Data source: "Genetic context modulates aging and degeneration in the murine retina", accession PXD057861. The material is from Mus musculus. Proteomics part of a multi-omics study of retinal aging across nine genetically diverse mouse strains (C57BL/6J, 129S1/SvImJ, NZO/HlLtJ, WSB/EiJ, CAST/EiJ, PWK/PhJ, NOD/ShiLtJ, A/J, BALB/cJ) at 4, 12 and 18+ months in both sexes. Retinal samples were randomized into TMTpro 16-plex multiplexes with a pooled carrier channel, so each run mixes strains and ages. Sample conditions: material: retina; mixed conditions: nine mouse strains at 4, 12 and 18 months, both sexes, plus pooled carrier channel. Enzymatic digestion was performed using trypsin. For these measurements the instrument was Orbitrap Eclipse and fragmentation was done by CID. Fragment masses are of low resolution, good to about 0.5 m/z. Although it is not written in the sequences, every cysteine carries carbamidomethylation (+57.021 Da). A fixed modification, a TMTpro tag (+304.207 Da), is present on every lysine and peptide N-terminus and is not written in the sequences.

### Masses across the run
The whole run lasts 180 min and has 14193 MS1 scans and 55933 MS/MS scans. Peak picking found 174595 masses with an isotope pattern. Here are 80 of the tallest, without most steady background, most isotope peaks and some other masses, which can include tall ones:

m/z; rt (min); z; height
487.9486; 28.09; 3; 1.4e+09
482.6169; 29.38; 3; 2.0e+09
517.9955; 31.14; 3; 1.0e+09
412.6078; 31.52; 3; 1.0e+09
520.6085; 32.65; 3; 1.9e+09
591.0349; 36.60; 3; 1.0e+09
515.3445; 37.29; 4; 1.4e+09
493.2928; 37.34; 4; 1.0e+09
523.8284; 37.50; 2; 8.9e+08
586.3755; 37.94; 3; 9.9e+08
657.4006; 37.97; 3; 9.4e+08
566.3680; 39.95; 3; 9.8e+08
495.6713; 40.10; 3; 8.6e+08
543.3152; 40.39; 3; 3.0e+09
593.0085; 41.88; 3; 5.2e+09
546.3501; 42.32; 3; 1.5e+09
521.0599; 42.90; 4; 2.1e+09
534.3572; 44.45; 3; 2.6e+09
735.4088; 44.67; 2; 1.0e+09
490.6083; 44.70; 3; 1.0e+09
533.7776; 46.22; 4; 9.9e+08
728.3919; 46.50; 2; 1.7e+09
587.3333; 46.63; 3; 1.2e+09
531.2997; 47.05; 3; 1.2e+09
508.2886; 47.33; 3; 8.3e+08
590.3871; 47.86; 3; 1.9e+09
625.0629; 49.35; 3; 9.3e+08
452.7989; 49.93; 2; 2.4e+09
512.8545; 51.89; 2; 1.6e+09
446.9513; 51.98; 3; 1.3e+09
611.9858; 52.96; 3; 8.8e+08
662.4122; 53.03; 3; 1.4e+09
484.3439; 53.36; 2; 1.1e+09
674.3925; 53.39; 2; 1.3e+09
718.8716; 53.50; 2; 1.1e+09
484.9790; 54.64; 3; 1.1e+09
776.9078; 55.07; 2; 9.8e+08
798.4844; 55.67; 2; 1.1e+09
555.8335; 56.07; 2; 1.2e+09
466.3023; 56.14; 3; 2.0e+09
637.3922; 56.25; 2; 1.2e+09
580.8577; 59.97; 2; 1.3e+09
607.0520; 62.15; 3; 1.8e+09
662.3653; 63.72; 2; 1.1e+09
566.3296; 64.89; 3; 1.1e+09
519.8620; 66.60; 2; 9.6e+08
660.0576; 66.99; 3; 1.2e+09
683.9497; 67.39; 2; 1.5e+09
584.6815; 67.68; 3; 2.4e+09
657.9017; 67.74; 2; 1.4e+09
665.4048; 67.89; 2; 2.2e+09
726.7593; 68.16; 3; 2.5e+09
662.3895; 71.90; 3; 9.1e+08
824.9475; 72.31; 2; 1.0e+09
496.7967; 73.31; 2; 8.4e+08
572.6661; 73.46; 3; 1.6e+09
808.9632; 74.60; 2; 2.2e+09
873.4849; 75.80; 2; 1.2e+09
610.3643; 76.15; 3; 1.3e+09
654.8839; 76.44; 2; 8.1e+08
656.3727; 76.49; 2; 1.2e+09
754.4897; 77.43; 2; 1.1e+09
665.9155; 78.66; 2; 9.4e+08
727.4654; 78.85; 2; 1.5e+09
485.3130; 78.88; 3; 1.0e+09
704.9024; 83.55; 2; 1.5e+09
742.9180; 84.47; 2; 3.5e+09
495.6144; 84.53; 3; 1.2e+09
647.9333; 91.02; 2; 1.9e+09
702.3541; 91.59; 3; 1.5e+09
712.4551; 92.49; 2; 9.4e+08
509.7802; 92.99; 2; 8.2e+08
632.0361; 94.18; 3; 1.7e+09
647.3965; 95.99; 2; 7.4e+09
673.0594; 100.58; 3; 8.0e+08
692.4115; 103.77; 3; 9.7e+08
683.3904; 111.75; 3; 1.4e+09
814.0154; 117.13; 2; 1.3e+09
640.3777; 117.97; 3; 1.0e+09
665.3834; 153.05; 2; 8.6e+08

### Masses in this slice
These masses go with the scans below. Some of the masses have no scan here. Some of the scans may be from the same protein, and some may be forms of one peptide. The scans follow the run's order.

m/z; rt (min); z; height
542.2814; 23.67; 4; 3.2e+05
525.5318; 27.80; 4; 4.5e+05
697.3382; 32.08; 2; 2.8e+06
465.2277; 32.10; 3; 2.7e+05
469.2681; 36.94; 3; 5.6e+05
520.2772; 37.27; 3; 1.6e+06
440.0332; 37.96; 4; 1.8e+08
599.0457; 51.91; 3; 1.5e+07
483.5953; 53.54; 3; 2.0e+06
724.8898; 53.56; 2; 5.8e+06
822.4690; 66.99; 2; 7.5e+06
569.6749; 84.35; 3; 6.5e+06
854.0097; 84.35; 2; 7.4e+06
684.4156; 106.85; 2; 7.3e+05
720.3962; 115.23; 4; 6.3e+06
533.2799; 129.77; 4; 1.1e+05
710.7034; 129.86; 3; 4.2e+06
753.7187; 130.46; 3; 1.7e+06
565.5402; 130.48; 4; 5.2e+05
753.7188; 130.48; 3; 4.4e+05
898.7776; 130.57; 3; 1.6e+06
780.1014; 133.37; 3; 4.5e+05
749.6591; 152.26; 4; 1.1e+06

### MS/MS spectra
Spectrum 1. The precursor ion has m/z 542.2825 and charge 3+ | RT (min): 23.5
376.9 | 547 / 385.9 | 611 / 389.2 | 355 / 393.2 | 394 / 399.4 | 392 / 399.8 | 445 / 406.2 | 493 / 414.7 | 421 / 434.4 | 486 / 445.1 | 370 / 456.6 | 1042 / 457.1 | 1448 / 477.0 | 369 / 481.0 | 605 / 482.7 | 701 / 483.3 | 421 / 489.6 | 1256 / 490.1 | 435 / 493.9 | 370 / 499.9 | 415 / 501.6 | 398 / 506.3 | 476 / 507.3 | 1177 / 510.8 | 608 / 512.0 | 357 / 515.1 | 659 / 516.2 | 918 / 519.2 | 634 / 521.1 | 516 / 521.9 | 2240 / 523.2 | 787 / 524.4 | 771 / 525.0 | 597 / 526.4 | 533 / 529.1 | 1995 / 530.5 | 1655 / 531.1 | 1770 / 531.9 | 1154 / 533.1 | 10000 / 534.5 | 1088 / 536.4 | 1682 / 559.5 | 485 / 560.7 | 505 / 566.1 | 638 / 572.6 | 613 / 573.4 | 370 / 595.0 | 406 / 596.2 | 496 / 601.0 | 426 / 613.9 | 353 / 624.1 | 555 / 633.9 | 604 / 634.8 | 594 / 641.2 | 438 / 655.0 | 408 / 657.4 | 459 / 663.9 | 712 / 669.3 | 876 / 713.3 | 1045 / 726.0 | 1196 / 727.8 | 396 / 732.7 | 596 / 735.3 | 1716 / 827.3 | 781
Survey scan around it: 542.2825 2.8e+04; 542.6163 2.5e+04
Best match: EVQHNCQLHR (0.99)
Protein: PTB domain-containing engulfment adapter protein 1 (Gulp1, Q8K2A1)
Marked peaks:
533.1  b2
457.1  b5 2+
726.0  b9 2+
713.3  y5
827.3  y6

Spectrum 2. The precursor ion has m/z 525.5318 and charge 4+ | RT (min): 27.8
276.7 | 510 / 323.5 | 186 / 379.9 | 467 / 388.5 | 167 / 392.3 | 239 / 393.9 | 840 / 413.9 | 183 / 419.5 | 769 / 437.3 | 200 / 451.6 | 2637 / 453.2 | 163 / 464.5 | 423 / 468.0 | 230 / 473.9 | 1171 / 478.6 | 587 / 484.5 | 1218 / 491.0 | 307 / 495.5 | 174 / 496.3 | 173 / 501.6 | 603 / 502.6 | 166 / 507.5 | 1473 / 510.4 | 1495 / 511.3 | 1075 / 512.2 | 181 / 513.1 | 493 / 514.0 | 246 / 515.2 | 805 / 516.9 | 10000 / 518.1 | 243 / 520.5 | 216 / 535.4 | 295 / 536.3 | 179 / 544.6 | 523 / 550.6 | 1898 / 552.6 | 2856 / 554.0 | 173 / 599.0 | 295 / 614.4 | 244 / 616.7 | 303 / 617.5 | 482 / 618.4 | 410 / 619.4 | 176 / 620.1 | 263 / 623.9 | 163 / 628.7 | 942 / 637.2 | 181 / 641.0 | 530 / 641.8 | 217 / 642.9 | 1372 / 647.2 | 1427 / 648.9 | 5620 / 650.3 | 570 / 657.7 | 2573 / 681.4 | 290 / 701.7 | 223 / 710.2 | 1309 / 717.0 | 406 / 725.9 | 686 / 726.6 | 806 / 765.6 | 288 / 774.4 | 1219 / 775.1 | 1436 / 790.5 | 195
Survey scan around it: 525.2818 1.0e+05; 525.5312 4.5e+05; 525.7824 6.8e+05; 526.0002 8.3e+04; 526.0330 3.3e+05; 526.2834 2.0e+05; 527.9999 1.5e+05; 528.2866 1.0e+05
Best match: SQEHSRPEYETK (0.99)
Protein: Anoctamin-2 (Ano2, Q8CFW1)
Marked peaks:
516.9  b10 3+
552.6  y2
451.6  y1
657.7  y8 2+
550.6  b11 3+
710.2  b9 2+
774.4  b10 2+
484.5  y9 3+
473.9  b9 3+
628.7  b8 2+
393.9  b4 2+
392.3  b1
520.5  b2

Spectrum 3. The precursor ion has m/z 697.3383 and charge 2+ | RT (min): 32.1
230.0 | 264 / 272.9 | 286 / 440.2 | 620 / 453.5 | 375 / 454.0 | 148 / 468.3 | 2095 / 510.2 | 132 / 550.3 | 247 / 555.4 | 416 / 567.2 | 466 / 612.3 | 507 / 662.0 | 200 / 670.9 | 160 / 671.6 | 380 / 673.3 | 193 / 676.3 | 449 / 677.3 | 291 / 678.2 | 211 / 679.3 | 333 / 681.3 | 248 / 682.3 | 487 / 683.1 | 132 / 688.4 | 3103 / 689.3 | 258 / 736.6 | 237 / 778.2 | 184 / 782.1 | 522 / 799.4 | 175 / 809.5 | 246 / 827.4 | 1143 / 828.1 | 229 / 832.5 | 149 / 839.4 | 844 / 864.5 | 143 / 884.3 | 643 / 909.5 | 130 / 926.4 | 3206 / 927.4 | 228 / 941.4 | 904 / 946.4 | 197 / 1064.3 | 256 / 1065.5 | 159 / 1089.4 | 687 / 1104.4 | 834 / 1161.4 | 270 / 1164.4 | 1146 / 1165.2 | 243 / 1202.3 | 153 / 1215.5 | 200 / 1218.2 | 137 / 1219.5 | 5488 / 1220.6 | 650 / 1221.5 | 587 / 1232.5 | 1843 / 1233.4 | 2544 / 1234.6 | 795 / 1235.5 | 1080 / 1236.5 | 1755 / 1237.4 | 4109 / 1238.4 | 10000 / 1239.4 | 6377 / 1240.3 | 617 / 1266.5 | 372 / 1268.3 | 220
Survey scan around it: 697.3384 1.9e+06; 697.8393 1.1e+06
Best match: YSGSQGGYDR (0.99)
Protein: RNA-binding protein 3 (Rbm3, O89086)
Marked peaks:
1219.5  b9
926.4  y9
688.4  prec-H2O 2+
468.3  b1
827.4  b5
941.4  b7
839.4  y8
1104.4  b8
1220.6  b9 isotope
884.3  b6
440.2  a1
612.3  b3
567.2  y5
555.4  b2
681.3  b4-H2O
550.3  y5-NH3
809.5  b5-H2O
927.4  y9 isotope
510.2  y4

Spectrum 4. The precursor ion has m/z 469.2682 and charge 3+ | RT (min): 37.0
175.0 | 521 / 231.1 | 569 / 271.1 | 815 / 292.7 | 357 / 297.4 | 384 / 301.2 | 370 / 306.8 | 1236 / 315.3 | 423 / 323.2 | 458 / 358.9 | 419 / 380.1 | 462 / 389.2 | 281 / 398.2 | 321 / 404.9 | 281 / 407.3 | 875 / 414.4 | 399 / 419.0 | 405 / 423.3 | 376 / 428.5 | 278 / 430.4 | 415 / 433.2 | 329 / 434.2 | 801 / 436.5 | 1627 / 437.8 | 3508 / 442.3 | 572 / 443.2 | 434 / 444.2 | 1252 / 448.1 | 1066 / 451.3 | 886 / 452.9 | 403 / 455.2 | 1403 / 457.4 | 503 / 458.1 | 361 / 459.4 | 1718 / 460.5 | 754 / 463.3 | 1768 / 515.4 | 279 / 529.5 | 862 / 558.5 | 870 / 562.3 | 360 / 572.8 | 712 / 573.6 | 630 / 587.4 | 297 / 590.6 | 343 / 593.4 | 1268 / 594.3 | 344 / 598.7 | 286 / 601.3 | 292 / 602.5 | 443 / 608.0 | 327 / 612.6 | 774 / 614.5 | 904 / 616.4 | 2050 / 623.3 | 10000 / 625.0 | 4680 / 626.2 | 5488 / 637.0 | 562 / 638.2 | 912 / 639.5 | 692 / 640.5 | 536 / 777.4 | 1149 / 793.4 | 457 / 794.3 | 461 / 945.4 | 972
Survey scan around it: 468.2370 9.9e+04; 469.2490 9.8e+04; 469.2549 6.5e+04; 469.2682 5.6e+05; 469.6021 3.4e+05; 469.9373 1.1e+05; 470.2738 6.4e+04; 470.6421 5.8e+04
Best match: RPAPSPFSSR (0.95)
Protein: Autophagy-related protein 2 homolog B (Atg2b, Q80XK6)
Marked peaks:
616.4  b9 2+
463.3  prec-H2O 3+
593.4  y5
777.4  y7
945.4  y9
407.3  b5 2+
558.5  b2
529.5  b7 2+
297.4  y5 2+
594.3  y5 isotope

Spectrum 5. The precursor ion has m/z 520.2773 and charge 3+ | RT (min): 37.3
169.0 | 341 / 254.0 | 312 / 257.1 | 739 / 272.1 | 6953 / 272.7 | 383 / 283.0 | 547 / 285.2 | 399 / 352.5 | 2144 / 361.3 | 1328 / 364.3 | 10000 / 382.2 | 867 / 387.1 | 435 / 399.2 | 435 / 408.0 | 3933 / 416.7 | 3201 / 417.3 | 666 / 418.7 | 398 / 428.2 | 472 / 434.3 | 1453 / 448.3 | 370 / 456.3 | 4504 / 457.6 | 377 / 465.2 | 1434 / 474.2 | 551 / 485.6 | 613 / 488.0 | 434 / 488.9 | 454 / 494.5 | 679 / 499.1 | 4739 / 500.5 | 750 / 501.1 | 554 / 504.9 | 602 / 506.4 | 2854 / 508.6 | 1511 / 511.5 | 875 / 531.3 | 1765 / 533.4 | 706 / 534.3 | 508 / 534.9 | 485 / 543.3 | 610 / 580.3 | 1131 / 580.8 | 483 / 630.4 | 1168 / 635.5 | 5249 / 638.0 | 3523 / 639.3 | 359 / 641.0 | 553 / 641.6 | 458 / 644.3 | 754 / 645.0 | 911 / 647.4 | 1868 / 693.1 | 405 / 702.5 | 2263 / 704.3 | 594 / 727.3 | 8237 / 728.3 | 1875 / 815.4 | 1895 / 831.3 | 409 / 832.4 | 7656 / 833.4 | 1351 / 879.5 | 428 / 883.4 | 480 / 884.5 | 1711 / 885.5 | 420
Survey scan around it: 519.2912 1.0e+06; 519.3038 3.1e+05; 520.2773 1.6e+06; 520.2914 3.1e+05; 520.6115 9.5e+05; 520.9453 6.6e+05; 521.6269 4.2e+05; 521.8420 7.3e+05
Best match: EVNGQPVGSDPR (0.99)
Protein: MAGUK p55 subfamily member 2 (Mpp2, Q9WV34)
Marked peaks:
364.3  y7 2+
727.3  y7
832.4  b5
272.1  y2
635.5  b10-H2O 2+
416.7  b5 2+
815.4  b5-NH3
728.3  y7 isotope
647.4  b3
531.3  y5
434.3  b1
465.2  b6 2+
833.4  b5 isotope
630.4  y6
644.3  b10 2+
533.4  b2
543.3  b8 2+
704.3  b4
474.2  y4
428.2  y8 2+
387.1  y3

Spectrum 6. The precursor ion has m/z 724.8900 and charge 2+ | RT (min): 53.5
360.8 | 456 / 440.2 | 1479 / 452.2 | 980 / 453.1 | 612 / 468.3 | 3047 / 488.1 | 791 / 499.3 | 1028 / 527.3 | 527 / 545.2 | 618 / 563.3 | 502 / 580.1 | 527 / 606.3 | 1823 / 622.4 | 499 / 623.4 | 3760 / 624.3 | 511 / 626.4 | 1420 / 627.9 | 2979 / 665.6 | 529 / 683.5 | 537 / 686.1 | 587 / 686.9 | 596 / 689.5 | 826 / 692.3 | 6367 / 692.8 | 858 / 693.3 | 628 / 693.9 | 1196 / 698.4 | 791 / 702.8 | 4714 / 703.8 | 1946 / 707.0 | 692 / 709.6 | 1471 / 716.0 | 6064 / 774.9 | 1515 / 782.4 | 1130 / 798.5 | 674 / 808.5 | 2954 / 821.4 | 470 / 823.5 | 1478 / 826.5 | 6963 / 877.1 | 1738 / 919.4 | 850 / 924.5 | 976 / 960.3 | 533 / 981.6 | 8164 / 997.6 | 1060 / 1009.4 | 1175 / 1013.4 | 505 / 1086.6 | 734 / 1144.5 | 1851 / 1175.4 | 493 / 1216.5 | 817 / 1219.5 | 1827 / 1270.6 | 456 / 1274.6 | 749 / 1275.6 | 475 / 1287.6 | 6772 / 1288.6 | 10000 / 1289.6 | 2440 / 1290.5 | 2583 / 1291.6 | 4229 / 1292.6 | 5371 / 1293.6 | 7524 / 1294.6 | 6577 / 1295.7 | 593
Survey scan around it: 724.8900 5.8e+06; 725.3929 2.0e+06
Best match: YGTTVPYTSR (0.99)
Protein: MAGUK p55 subfamily member 2 (Mpp2, Q9WV34)
Marked peaks:
981.6  y9
826.5  b5
716.0  prec-H2O 2+
623.4  y5
468.3  b1
808.5  b5-H2O
606.3  y5-NH3
440.2  a1
823.5  y7
709.6  b4-H2O
626.4  b3
924.5  y8
1274.6  b9
1086.6  b7
798.5  a5
624.3  y5 isotope
1275.6  b9 isotope

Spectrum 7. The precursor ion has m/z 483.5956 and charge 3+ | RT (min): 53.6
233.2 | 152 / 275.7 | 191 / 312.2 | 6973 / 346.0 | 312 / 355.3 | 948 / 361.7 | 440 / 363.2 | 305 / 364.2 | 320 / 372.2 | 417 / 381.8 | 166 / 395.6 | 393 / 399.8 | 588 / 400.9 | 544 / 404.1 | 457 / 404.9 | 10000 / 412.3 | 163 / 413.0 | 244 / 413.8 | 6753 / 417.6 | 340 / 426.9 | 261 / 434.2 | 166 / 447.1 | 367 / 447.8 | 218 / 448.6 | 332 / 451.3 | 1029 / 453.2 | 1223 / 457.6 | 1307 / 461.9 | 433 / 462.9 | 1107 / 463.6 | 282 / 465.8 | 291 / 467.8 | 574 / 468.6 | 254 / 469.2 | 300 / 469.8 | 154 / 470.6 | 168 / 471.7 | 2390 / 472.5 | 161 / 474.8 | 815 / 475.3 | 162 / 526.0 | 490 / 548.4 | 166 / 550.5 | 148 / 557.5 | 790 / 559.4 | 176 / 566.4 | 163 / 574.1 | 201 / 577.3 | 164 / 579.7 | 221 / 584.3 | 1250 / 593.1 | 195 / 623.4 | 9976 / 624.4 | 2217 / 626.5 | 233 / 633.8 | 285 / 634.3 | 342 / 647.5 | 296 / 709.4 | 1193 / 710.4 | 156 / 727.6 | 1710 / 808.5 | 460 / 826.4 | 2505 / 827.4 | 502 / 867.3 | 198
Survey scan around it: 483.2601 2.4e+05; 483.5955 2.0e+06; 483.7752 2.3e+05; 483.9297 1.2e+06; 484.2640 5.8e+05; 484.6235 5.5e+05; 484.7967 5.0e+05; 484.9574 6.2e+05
Same neutral mass as scan 6, in a different charge state and at about the same time. Shared peaks include that scan's b3, b5 and y5.
Best match: YGTTVPYTSR (0.99)
Protein: MAGUK p55 subfamily member 2 (Mpp2, Q9WV34)
Marked peaks:
404.9  b5-H2O 2+
623.4  y5
312.2  y5 2+
413.8  b5 2+
826.4  b5
624.4  y5 isotope
727.6  b4
453.2  b6-H2O 2+
709.4  b4-H2O
462.9  y8 2+
827.4  b5 isotope
808.5  b5-H2O
361.7  y6 2+
363.2  y3
626.5  b3
710.4  b4-H2O isotope

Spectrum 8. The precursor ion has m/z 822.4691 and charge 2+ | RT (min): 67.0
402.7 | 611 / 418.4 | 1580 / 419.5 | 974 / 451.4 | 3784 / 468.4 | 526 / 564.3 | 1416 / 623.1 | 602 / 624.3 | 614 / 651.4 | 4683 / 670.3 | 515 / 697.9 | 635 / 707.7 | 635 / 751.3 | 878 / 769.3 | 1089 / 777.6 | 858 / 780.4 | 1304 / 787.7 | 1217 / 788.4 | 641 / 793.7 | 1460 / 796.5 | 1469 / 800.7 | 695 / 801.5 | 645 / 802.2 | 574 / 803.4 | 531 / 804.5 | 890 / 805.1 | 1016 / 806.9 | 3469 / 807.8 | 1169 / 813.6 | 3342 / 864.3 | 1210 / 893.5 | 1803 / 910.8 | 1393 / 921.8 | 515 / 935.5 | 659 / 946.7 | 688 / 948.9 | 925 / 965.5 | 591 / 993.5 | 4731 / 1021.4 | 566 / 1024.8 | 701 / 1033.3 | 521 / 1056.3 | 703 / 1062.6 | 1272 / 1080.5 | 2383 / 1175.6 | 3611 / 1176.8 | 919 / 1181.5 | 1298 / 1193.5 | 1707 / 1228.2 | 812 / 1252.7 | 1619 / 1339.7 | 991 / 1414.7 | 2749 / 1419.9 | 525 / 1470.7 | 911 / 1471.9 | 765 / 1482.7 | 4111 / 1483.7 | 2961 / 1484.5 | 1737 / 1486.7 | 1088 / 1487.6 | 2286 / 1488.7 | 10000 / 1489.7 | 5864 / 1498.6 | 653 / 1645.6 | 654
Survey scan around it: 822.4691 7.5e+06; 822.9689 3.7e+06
Best match: SACQLESLK (0.99)
Protein: Ribonuclease inhibitor (Rnh1, Q91VI7)
Marked peaks:
993.5  b6
651.4  y3
451.4  y1
1175.6  b8-H2O
813.6  prec-H2O 2+
1080.5  b7
893.5  y5
1193.5  b8
1252.7  y8
564.3  y2
780.4  y4
1181.5  y7
1062.6  b7-H2O
864.3  b5
1176.8  b8-H2O isotope
751.3  b4
623.1  b3
965.5  a6
1021.4  y6

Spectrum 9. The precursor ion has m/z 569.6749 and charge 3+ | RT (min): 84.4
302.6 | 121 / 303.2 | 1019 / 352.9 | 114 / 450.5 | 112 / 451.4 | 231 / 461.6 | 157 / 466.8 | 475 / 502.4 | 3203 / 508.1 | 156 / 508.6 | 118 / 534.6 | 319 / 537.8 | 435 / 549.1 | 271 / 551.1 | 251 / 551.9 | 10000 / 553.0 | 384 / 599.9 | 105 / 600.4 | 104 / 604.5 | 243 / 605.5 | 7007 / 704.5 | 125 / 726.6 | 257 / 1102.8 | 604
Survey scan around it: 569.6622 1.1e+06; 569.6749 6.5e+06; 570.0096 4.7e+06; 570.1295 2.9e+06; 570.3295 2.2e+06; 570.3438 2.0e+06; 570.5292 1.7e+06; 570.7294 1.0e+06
Best match: SPSVWAAVPGK (0.90)
Protein: Profilin-1 (Pfn1, P62962)
Marked peaks:
551.9  b8 2+
605.5  y3
502.4  b7 2+
303.2  y3 2+
1102.8  b8
466.8  b6 2+
451.4  y1
704.5  y4

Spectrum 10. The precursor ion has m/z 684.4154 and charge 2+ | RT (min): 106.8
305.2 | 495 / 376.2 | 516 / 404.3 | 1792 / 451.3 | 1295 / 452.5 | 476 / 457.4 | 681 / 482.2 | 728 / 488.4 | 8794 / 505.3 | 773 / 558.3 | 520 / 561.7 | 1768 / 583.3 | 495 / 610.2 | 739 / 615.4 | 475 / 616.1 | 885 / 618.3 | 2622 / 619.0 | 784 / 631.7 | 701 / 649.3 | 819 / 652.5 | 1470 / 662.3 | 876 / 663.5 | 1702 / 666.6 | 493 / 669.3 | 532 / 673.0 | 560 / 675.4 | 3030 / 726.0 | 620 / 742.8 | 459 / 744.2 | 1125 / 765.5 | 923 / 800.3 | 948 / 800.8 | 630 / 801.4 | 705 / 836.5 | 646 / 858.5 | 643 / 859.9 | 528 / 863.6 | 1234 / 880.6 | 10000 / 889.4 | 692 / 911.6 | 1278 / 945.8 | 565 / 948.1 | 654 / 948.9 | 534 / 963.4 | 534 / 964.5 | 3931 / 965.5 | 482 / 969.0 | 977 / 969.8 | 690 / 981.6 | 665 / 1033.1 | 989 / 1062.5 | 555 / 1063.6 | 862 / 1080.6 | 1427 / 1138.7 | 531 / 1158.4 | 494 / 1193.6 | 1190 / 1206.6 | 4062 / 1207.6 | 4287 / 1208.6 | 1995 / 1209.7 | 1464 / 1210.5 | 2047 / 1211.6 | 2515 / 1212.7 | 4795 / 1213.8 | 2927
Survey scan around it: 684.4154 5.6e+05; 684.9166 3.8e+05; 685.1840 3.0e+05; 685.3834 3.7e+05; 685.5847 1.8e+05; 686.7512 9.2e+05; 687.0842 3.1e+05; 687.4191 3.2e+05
Best match: VTFIDTVLR (0.99)
Protein: Autophagy-related protein 2 homolog B (Atg2b, Q80XK6)
Marked peaks:
880.6  b5
488.4  y4
964.5  y8
675.4  prec-H2O 2+
404.3  b1
652.5  b3
1080.6  b7
863.6  y7
1193.6  b8
765.5  b4
505.3  b2
981.6  b6
965.5  y8 isotope

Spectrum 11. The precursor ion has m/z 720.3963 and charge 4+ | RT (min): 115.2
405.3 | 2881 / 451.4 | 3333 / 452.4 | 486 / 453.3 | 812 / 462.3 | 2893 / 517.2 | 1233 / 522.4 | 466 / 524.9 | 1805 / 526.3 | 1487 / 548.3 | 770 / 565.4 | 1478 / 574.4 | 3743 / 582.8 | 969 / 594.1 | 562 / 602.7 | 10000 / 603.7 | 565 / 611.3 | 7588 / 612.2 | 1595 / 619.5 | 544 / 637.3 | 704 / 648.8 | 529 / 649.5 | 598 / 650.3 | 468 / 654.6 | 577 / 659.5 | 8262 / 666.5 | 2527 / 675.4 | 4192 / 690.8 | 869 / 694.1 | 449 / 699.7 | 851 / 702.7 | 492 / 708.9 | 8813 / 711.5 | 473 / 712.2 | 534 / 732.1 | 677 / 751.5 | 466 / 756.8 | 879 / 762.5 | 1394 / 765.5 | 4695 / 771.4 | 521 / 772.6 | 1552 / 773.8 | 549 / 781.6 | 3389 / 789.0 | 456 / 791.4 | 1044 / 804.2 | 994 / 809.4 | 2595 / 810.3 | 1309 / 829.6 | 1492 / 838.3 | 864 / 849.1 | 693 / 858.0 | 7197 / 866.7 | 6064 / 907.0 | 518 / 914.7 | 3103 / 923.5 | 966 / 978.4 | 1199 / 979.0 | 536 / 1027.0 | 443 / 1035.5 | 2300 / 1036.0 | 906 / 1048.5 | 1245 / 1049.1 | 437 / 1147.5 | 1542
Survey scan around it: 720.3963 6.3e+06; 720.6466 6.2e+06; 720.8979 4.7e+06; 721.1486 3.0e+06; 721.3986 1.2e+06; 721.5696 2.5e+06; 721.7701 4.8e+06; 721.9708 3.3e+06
Best match: TNELGDGGVGLVLQGLQNPTCK (0.99)
Protein: Ribonuclease inhibitor (Rnh1, Q91VI7)
Marked peaks:
708.9  b12 2+
659.5  b11 2+
611.3  y2
858.0  b15 2+
866.7  y13 2+
765.5  b13 2+
675.4  y9 2+
574.4  b9 2+
781.6  y11 2+
451.4  y1
914.7  b16 2+
462.3  y5 2+
405.3  y4 2+
809.4  y4
1035.5  b18 2+
524.9  b8 2+
612.2  y2 isotope
772.6  y11-H2O 2+
1147.5  b9
526.3  y6 2+
762.5  b4
810.3  y4 isotope
1048.5  b8
978.4  b17 2+
791.4  y4-H2O or a5
582.8  y7 2+
923.5  y5
838.3  y12 2+
849.1  b15-H2O 2+
732.1  y10 2+
649.5  b3
712.2  y3
452.4  y1 isotope

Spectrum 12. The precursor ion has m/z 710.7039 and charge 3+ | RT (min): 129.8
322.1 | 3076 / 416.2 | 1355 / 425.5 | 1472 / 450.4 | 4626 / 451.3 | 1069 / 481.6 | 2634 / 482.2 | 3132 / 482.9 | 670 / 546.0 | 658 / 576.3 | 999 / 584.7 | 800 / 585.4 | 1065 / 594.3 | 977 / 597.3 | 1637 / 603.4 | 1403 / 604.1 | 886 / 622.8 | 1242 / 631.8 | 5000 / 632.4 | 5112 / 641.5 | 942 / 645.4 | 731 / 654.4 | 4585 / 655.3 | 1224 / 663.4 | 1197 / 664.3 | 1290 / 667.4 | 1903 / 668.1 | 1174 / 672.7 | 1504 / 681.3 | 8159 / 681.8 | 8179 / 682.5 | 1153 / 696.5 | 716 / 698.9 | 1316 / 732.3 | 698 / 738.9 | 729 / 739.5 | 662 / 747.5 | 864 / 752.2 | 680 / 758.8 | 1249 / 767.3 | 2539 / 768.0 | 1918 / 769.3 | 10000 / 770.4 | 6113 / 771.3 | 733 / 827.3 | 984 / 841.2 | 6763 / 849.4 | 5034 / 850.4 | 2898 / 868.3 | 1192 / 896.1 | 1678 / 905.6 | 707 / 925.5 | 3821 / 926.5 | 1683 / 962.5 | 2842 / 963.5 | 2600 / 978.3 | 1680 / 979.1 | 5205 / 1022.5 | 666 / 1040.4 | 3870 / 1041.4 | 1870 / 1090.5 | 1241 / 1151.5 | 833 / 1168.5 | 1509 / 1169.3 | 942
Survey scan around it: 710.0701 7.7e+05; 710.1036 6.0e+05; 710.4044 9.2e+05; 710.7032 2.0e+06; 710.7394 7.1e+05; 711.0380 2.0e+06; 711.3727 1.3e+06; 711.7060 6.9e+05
Best match: ALSSWLQDGVDGFQFR (0.99)
Protein: Amino acid transporter heavy chain SLC3A2 (Slc3a2, P10852)
Marked peaks:
769.3  y6
681.8  b10 2+
841.2  b13 2+
770.4  y6 isotope
849.4  b5
631.8  b9 2+
450.4  y3
654.4  y5
1040.4  y9
925.5  y8
322.1  y2
850.4  b5 isotope
962.5  b6
767.3  b12 2+
1041.4  y9 isotope
926.5  y8 isotope
896.1  b14-H2O 2+
597.3  y4
1168.5  y10
603.4  b8 2+
622.8  b9-H2O 2+
1090.5  b7
655.3  y5 isotope
663.4  b4
868.3  y7
451.3  y3 isotope
576.3  b3
594.3  b8-H2O 2+
641.5  y11 2+
1169.3  y10 isotope
584.7  y10 2+
645.4  b4-H2O
738.9  b11 2+
752.2  y6-NH3
1022.5  y9-H2O
546.0  b7 2+

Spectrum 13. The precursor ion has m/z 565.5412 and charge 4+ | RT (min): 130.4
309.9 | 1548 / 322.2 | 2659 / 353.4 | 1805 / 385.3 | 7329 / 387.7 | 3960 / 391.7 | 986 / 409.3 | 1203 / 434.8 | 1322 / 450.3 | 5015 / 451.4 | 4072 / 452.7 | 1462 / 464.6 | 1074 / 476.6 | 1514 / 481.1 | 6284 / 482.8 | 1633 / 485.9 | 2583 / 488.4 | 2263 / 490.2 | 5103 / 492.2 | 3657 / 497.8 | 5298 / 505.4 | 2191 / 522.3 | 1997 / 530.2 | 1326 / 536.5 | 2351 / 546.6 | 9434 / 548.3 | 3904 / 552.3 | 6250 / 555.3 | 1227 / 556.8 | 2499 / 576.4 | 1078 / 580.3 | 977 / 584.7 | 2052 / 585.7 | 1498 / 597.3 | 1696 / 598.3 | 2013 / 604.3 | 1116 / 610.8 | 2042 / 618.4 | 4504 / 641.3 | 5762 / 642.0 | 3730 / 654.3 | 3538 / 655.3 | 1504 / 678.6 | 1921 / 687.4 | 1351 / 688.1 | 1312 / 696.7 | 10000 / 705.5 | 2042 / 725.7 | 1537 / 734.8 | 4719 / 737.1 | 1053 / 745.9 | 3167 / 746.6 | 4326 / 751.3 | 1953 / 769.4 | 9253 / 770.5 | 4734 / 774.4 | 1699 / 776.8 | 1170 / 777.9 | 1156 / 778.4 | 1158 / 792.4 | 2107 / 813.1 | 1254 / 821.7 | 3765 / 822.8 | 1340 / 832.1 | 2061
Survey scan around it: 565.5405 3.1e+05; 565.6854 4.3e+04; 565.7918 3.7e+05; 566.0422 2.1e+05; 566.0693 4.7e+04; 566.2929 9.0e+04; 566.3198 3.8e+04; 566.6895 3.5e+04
Relative to scan 12, this peptide measures about 129.05 Da heavier. Recurring here: scan 12's y2, y3, y4, y5, y6, y10 2+ and y11 2+. Shifted by that mass, divided by the ion's charge: that scan's b3 to 705.5 (b4 here), b4 to 792.4 (b5 here), b9 2+ to 696.7 (b10 2+ here), b10 2+ to 745.9 (b11 2+ here), b12 2+ to 832.1 (b13 2+ here).
Best match: EALSSWLQDGVDGFQFR (0.99)
Protein: Amino acid transporter heavy chain SLC3A2 (Slc3a2, P10852)
Marked peaks:
696.7  b10 2+
769.4  y6
385.3  y6 2+
641.3  y11 2+
450.3  y3
770.5  y6 isotope
734.8  y12 2+
618.4  b3
821.7  y14 2+
654.3  y5
745.9  b11 2+
322.2  y2
505.4  b2
792.4  b5
832.1  b13 2+
584.7  y10 2+
705.5  b4
597.3  y4
655.3  y5 isotope
580.3  y4-NH3

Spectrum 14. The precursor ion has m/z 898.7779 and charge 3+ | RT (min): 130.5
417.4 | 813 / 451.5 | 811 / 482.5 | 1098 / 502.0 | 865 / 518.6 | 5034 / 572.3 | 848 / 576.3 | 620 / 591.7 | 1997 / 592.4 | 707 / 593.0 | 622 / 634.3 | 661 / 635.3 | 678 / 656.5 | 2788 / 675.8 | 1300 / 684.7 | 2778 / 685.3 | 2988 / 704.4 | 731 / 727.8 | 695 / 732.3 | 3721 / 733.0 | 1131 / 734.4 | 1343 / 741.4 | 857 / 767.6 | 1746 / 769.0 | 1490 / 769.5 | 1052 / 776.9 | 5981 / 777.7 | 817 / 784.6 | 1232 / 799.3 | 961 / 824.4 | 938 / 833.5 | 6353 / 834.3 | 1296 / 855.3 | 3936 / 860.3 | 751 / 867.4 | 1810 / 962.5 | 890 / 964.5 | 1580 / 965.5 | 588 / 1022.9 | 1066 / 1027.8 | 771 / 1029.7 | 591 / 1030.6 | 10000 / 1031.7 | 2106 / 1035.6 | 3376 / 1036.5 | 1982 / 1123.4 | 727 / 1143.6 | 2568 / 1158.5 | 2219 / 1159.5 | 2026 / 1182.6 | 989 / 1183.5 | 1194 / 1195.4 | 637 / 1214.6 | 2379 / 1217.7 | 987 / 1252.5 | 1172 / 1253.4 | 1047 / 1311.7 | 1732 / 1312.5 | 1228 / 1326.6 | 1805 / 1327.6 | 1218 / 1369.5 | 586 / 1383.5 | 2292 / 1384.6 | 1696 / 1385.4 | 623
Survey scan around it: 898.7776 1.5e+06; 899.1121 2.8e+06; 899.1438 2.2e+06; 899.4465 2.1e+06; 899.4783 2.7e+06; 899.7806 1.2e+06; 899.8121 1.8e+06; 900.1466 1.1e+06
Best match: SLAQEMAFEGPAPVESLGGEEEI (0.90)
Protein: Dickkopf-related protein 3 (Dkk3, Q9QUN9)
Marked peaks:
833.5  b5 or y8
1035.6  b7
656.5  b9 2+
1158.5  y11
1159.5  y11 isotope
1036.5  b7 isotope
867.4  b14 2+
1326.6  y13
1311.7  b9
964.5  b6
769.0  b12 2+
1312.5  b9 isotope
1327.6  y13 isotope
1182.6  b8
1217.7  b21 2+
962.5  y9
704.4  b4
965.5  b6 isotope

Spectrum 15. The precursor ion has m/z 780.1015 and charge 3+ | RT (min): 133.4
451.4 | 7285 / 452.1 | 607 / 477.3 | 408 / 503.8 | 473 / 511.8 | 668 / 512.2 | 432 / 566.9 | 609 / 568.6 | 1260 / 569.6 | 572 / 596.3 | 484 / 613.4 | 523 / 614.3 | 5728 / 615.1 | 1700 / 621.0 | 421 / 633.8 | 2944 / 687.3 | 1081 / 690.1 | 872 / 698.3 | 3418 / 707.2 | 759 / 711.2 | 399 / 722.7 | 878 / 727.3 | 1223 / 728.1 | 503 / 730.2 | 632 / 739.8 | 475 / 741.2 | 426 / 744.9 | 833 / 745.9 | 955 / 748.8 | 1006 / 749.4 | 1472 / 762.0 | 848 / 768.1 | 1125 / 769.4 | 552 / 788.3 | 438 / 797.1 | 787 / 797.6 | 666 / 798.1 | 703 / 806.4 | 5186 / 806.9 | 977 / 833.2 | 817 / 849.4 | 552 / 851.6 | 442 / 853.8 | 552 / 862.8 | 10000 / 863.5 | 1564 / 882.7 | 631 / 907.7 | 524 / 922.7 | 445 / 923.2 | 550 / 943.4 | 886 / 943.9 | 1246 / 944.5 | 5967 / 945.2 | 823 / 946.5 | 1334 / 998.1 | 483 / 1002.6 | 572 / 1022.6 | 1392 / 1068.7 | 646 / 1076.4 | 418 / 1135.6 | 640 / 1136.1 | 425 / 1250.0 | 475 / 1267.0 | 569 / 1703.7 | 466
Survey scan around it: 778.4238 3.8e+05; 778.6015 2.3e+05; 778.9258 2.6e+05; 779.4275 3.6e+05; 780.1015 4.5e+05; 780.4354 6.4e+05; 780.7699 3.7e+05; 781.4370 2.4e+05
Best match: VYIVQDLMETDLYK (0.99)
Protein: Mitogen-activated protein kinase 1 (Mapk1, P63085) (or a close relative)
Marked peaks:
862.8  b12 2+
451.4  y1
944.5  b13 2+
614.3  y2
806.4  b11 2+
698.3  b9 2+
633.8  b8 2+
749.4  b10 2+
1022.6  b6
568.6  b7 2+
727.3  y3
943.4  y5
797.6  b11-H2O 2+
1135.6  b7
596.3  y2-H2O

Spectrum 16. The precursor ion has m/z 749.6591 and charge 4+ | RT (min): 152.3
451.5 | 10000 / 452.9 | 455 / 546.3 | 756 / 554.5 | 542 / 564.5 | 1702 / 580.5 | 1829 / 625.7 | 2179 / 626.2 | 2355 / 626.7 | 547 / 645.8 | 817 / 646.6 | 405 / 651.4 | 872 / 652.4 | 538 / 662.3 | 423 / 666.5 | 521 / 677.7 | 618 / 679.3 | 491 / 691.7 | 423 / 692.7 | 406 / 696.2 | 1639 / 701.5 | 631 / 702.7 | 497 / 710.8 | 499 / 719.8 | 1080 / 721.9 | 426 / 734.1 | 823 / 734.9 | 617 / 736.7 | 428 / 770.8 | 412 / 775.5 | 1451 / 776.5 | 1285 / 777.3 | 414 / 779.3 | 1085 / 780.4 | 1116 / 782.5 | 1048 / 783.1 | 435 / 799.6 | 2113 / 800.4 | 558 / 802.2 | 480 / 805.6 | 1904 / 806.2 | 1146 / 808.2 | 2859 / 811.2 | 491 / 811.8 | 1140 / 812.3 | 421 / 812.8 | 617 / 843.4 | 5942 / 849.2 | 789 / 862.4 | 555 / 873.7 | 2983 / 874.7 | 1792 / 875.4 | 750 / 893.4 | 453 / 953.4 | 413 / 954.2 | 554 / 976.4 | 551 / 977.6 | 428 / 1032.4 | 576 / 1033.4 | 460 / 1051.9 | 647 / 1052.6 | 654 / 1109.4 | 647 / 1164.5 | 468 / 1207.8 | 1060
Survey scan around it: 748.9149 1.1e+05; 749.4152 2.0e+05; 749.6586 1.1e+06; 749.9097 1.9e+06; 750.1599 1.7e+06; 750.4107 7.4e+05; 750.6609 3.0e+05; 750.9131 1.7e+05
Best match: ELDLSNNCMGGPGVLQLLESLK (0.99)
Protein: Ribonuclease inhibitor (Rnh1, Q91VI7)
Marked peaks:
451.5  y1
873.7  y14 2+
808.2  y13 2+
564.5  y2
775.5  b4
780.4  y4
1207.8  b20-H2O 2+
651.4  y3
862.4  b5
976.4  b6
977.6  b6 isotope
662.3  b3

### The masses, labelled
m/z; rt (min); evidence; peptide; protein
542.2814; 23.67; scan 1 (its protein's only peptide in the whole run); EVQHNCQLHR; Gulp1 (rests on one peptide)
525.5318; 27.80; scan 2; SQEHSRPEYETK; Ano2
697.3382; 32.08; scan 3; YSGSQGGYDR; Rbm3
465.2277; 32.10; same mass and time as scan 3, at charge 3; YSGSQGGYDR; Rbm3
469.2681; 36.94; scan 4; RPAPSPFSSR; Atg2b
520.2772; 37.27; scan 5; EVNGQPVGSDPR; Mpp2
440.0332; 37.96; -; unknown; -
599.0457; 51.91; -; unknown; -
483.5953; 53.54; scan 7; YGTTVPYTSR; Mpp2
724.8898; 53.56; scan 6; YGTTVPYTSR; Mpp2
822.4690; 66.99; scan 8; SACQLESLK; Rnh1
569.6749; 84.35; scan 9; SPSVWAAVPGK; Pfn1
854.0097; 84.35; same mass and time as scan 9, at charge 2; SPSVWAAVPGK; Pfn1
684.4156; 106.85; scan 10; VTFIDTVLR; Atg2b
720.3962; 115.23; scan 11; TNELGDGGVGLVLQGLQNPTCK; Rnh1
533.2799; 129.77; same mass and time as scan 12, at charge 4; ALSSWLQDGVDGFQFR; Slc3a2
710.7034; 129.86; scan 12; ALSSWLQDGVDGFQFR; Slc3a2
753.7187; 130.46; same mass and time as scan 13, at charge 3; EALSSWLQDGVDGFQFR; Slc3a2
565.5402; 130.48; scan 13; EALSSWLQDGVDGFQFR; Slc3a2
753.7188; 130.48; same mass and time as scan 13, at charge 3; EALSSWLQDGVDGFQFR; Slc3a2
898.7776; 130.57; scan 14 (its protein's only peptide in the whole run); SLAQEMAFEGPAPVESLGGEEEI; Dkk3 (rests on one peptide)
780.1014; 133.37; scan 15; VYIVQDLMETDLYK; Mapk1 (or a close relative)
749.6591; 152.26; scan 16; ELDLSNNCMGGPGVLQLLESLK; Rnh1

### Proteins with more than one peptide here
- Scans 4 and 10: 2 peptides of Autophagy-related protein 2 homolog B (Atg2b, Q80XK6). These scans cover residues 166-174 and 894-903 of its 2075 residues.
- Scans 5, 6 and 7: 2 peptides of MAGUK p55 subfamily member 2 (Mpp2, Q9WV34). These scans cover residues 187-198 and 378-387 of its 552 residues.
- Scans 8, 11 and 16: 3 peptides of Ribonuclease inhibitor (Rnh1, Q91VI7). These scans cover residues 60-81, 192-200 and 397-418 of its 456 residues.
- Scans 12 and 13: 2 peptides of Amino acid transporter heavy chain SLC3A2 (Slc3a2, P10852). These scans cover residues 226-242 of its 526 residues.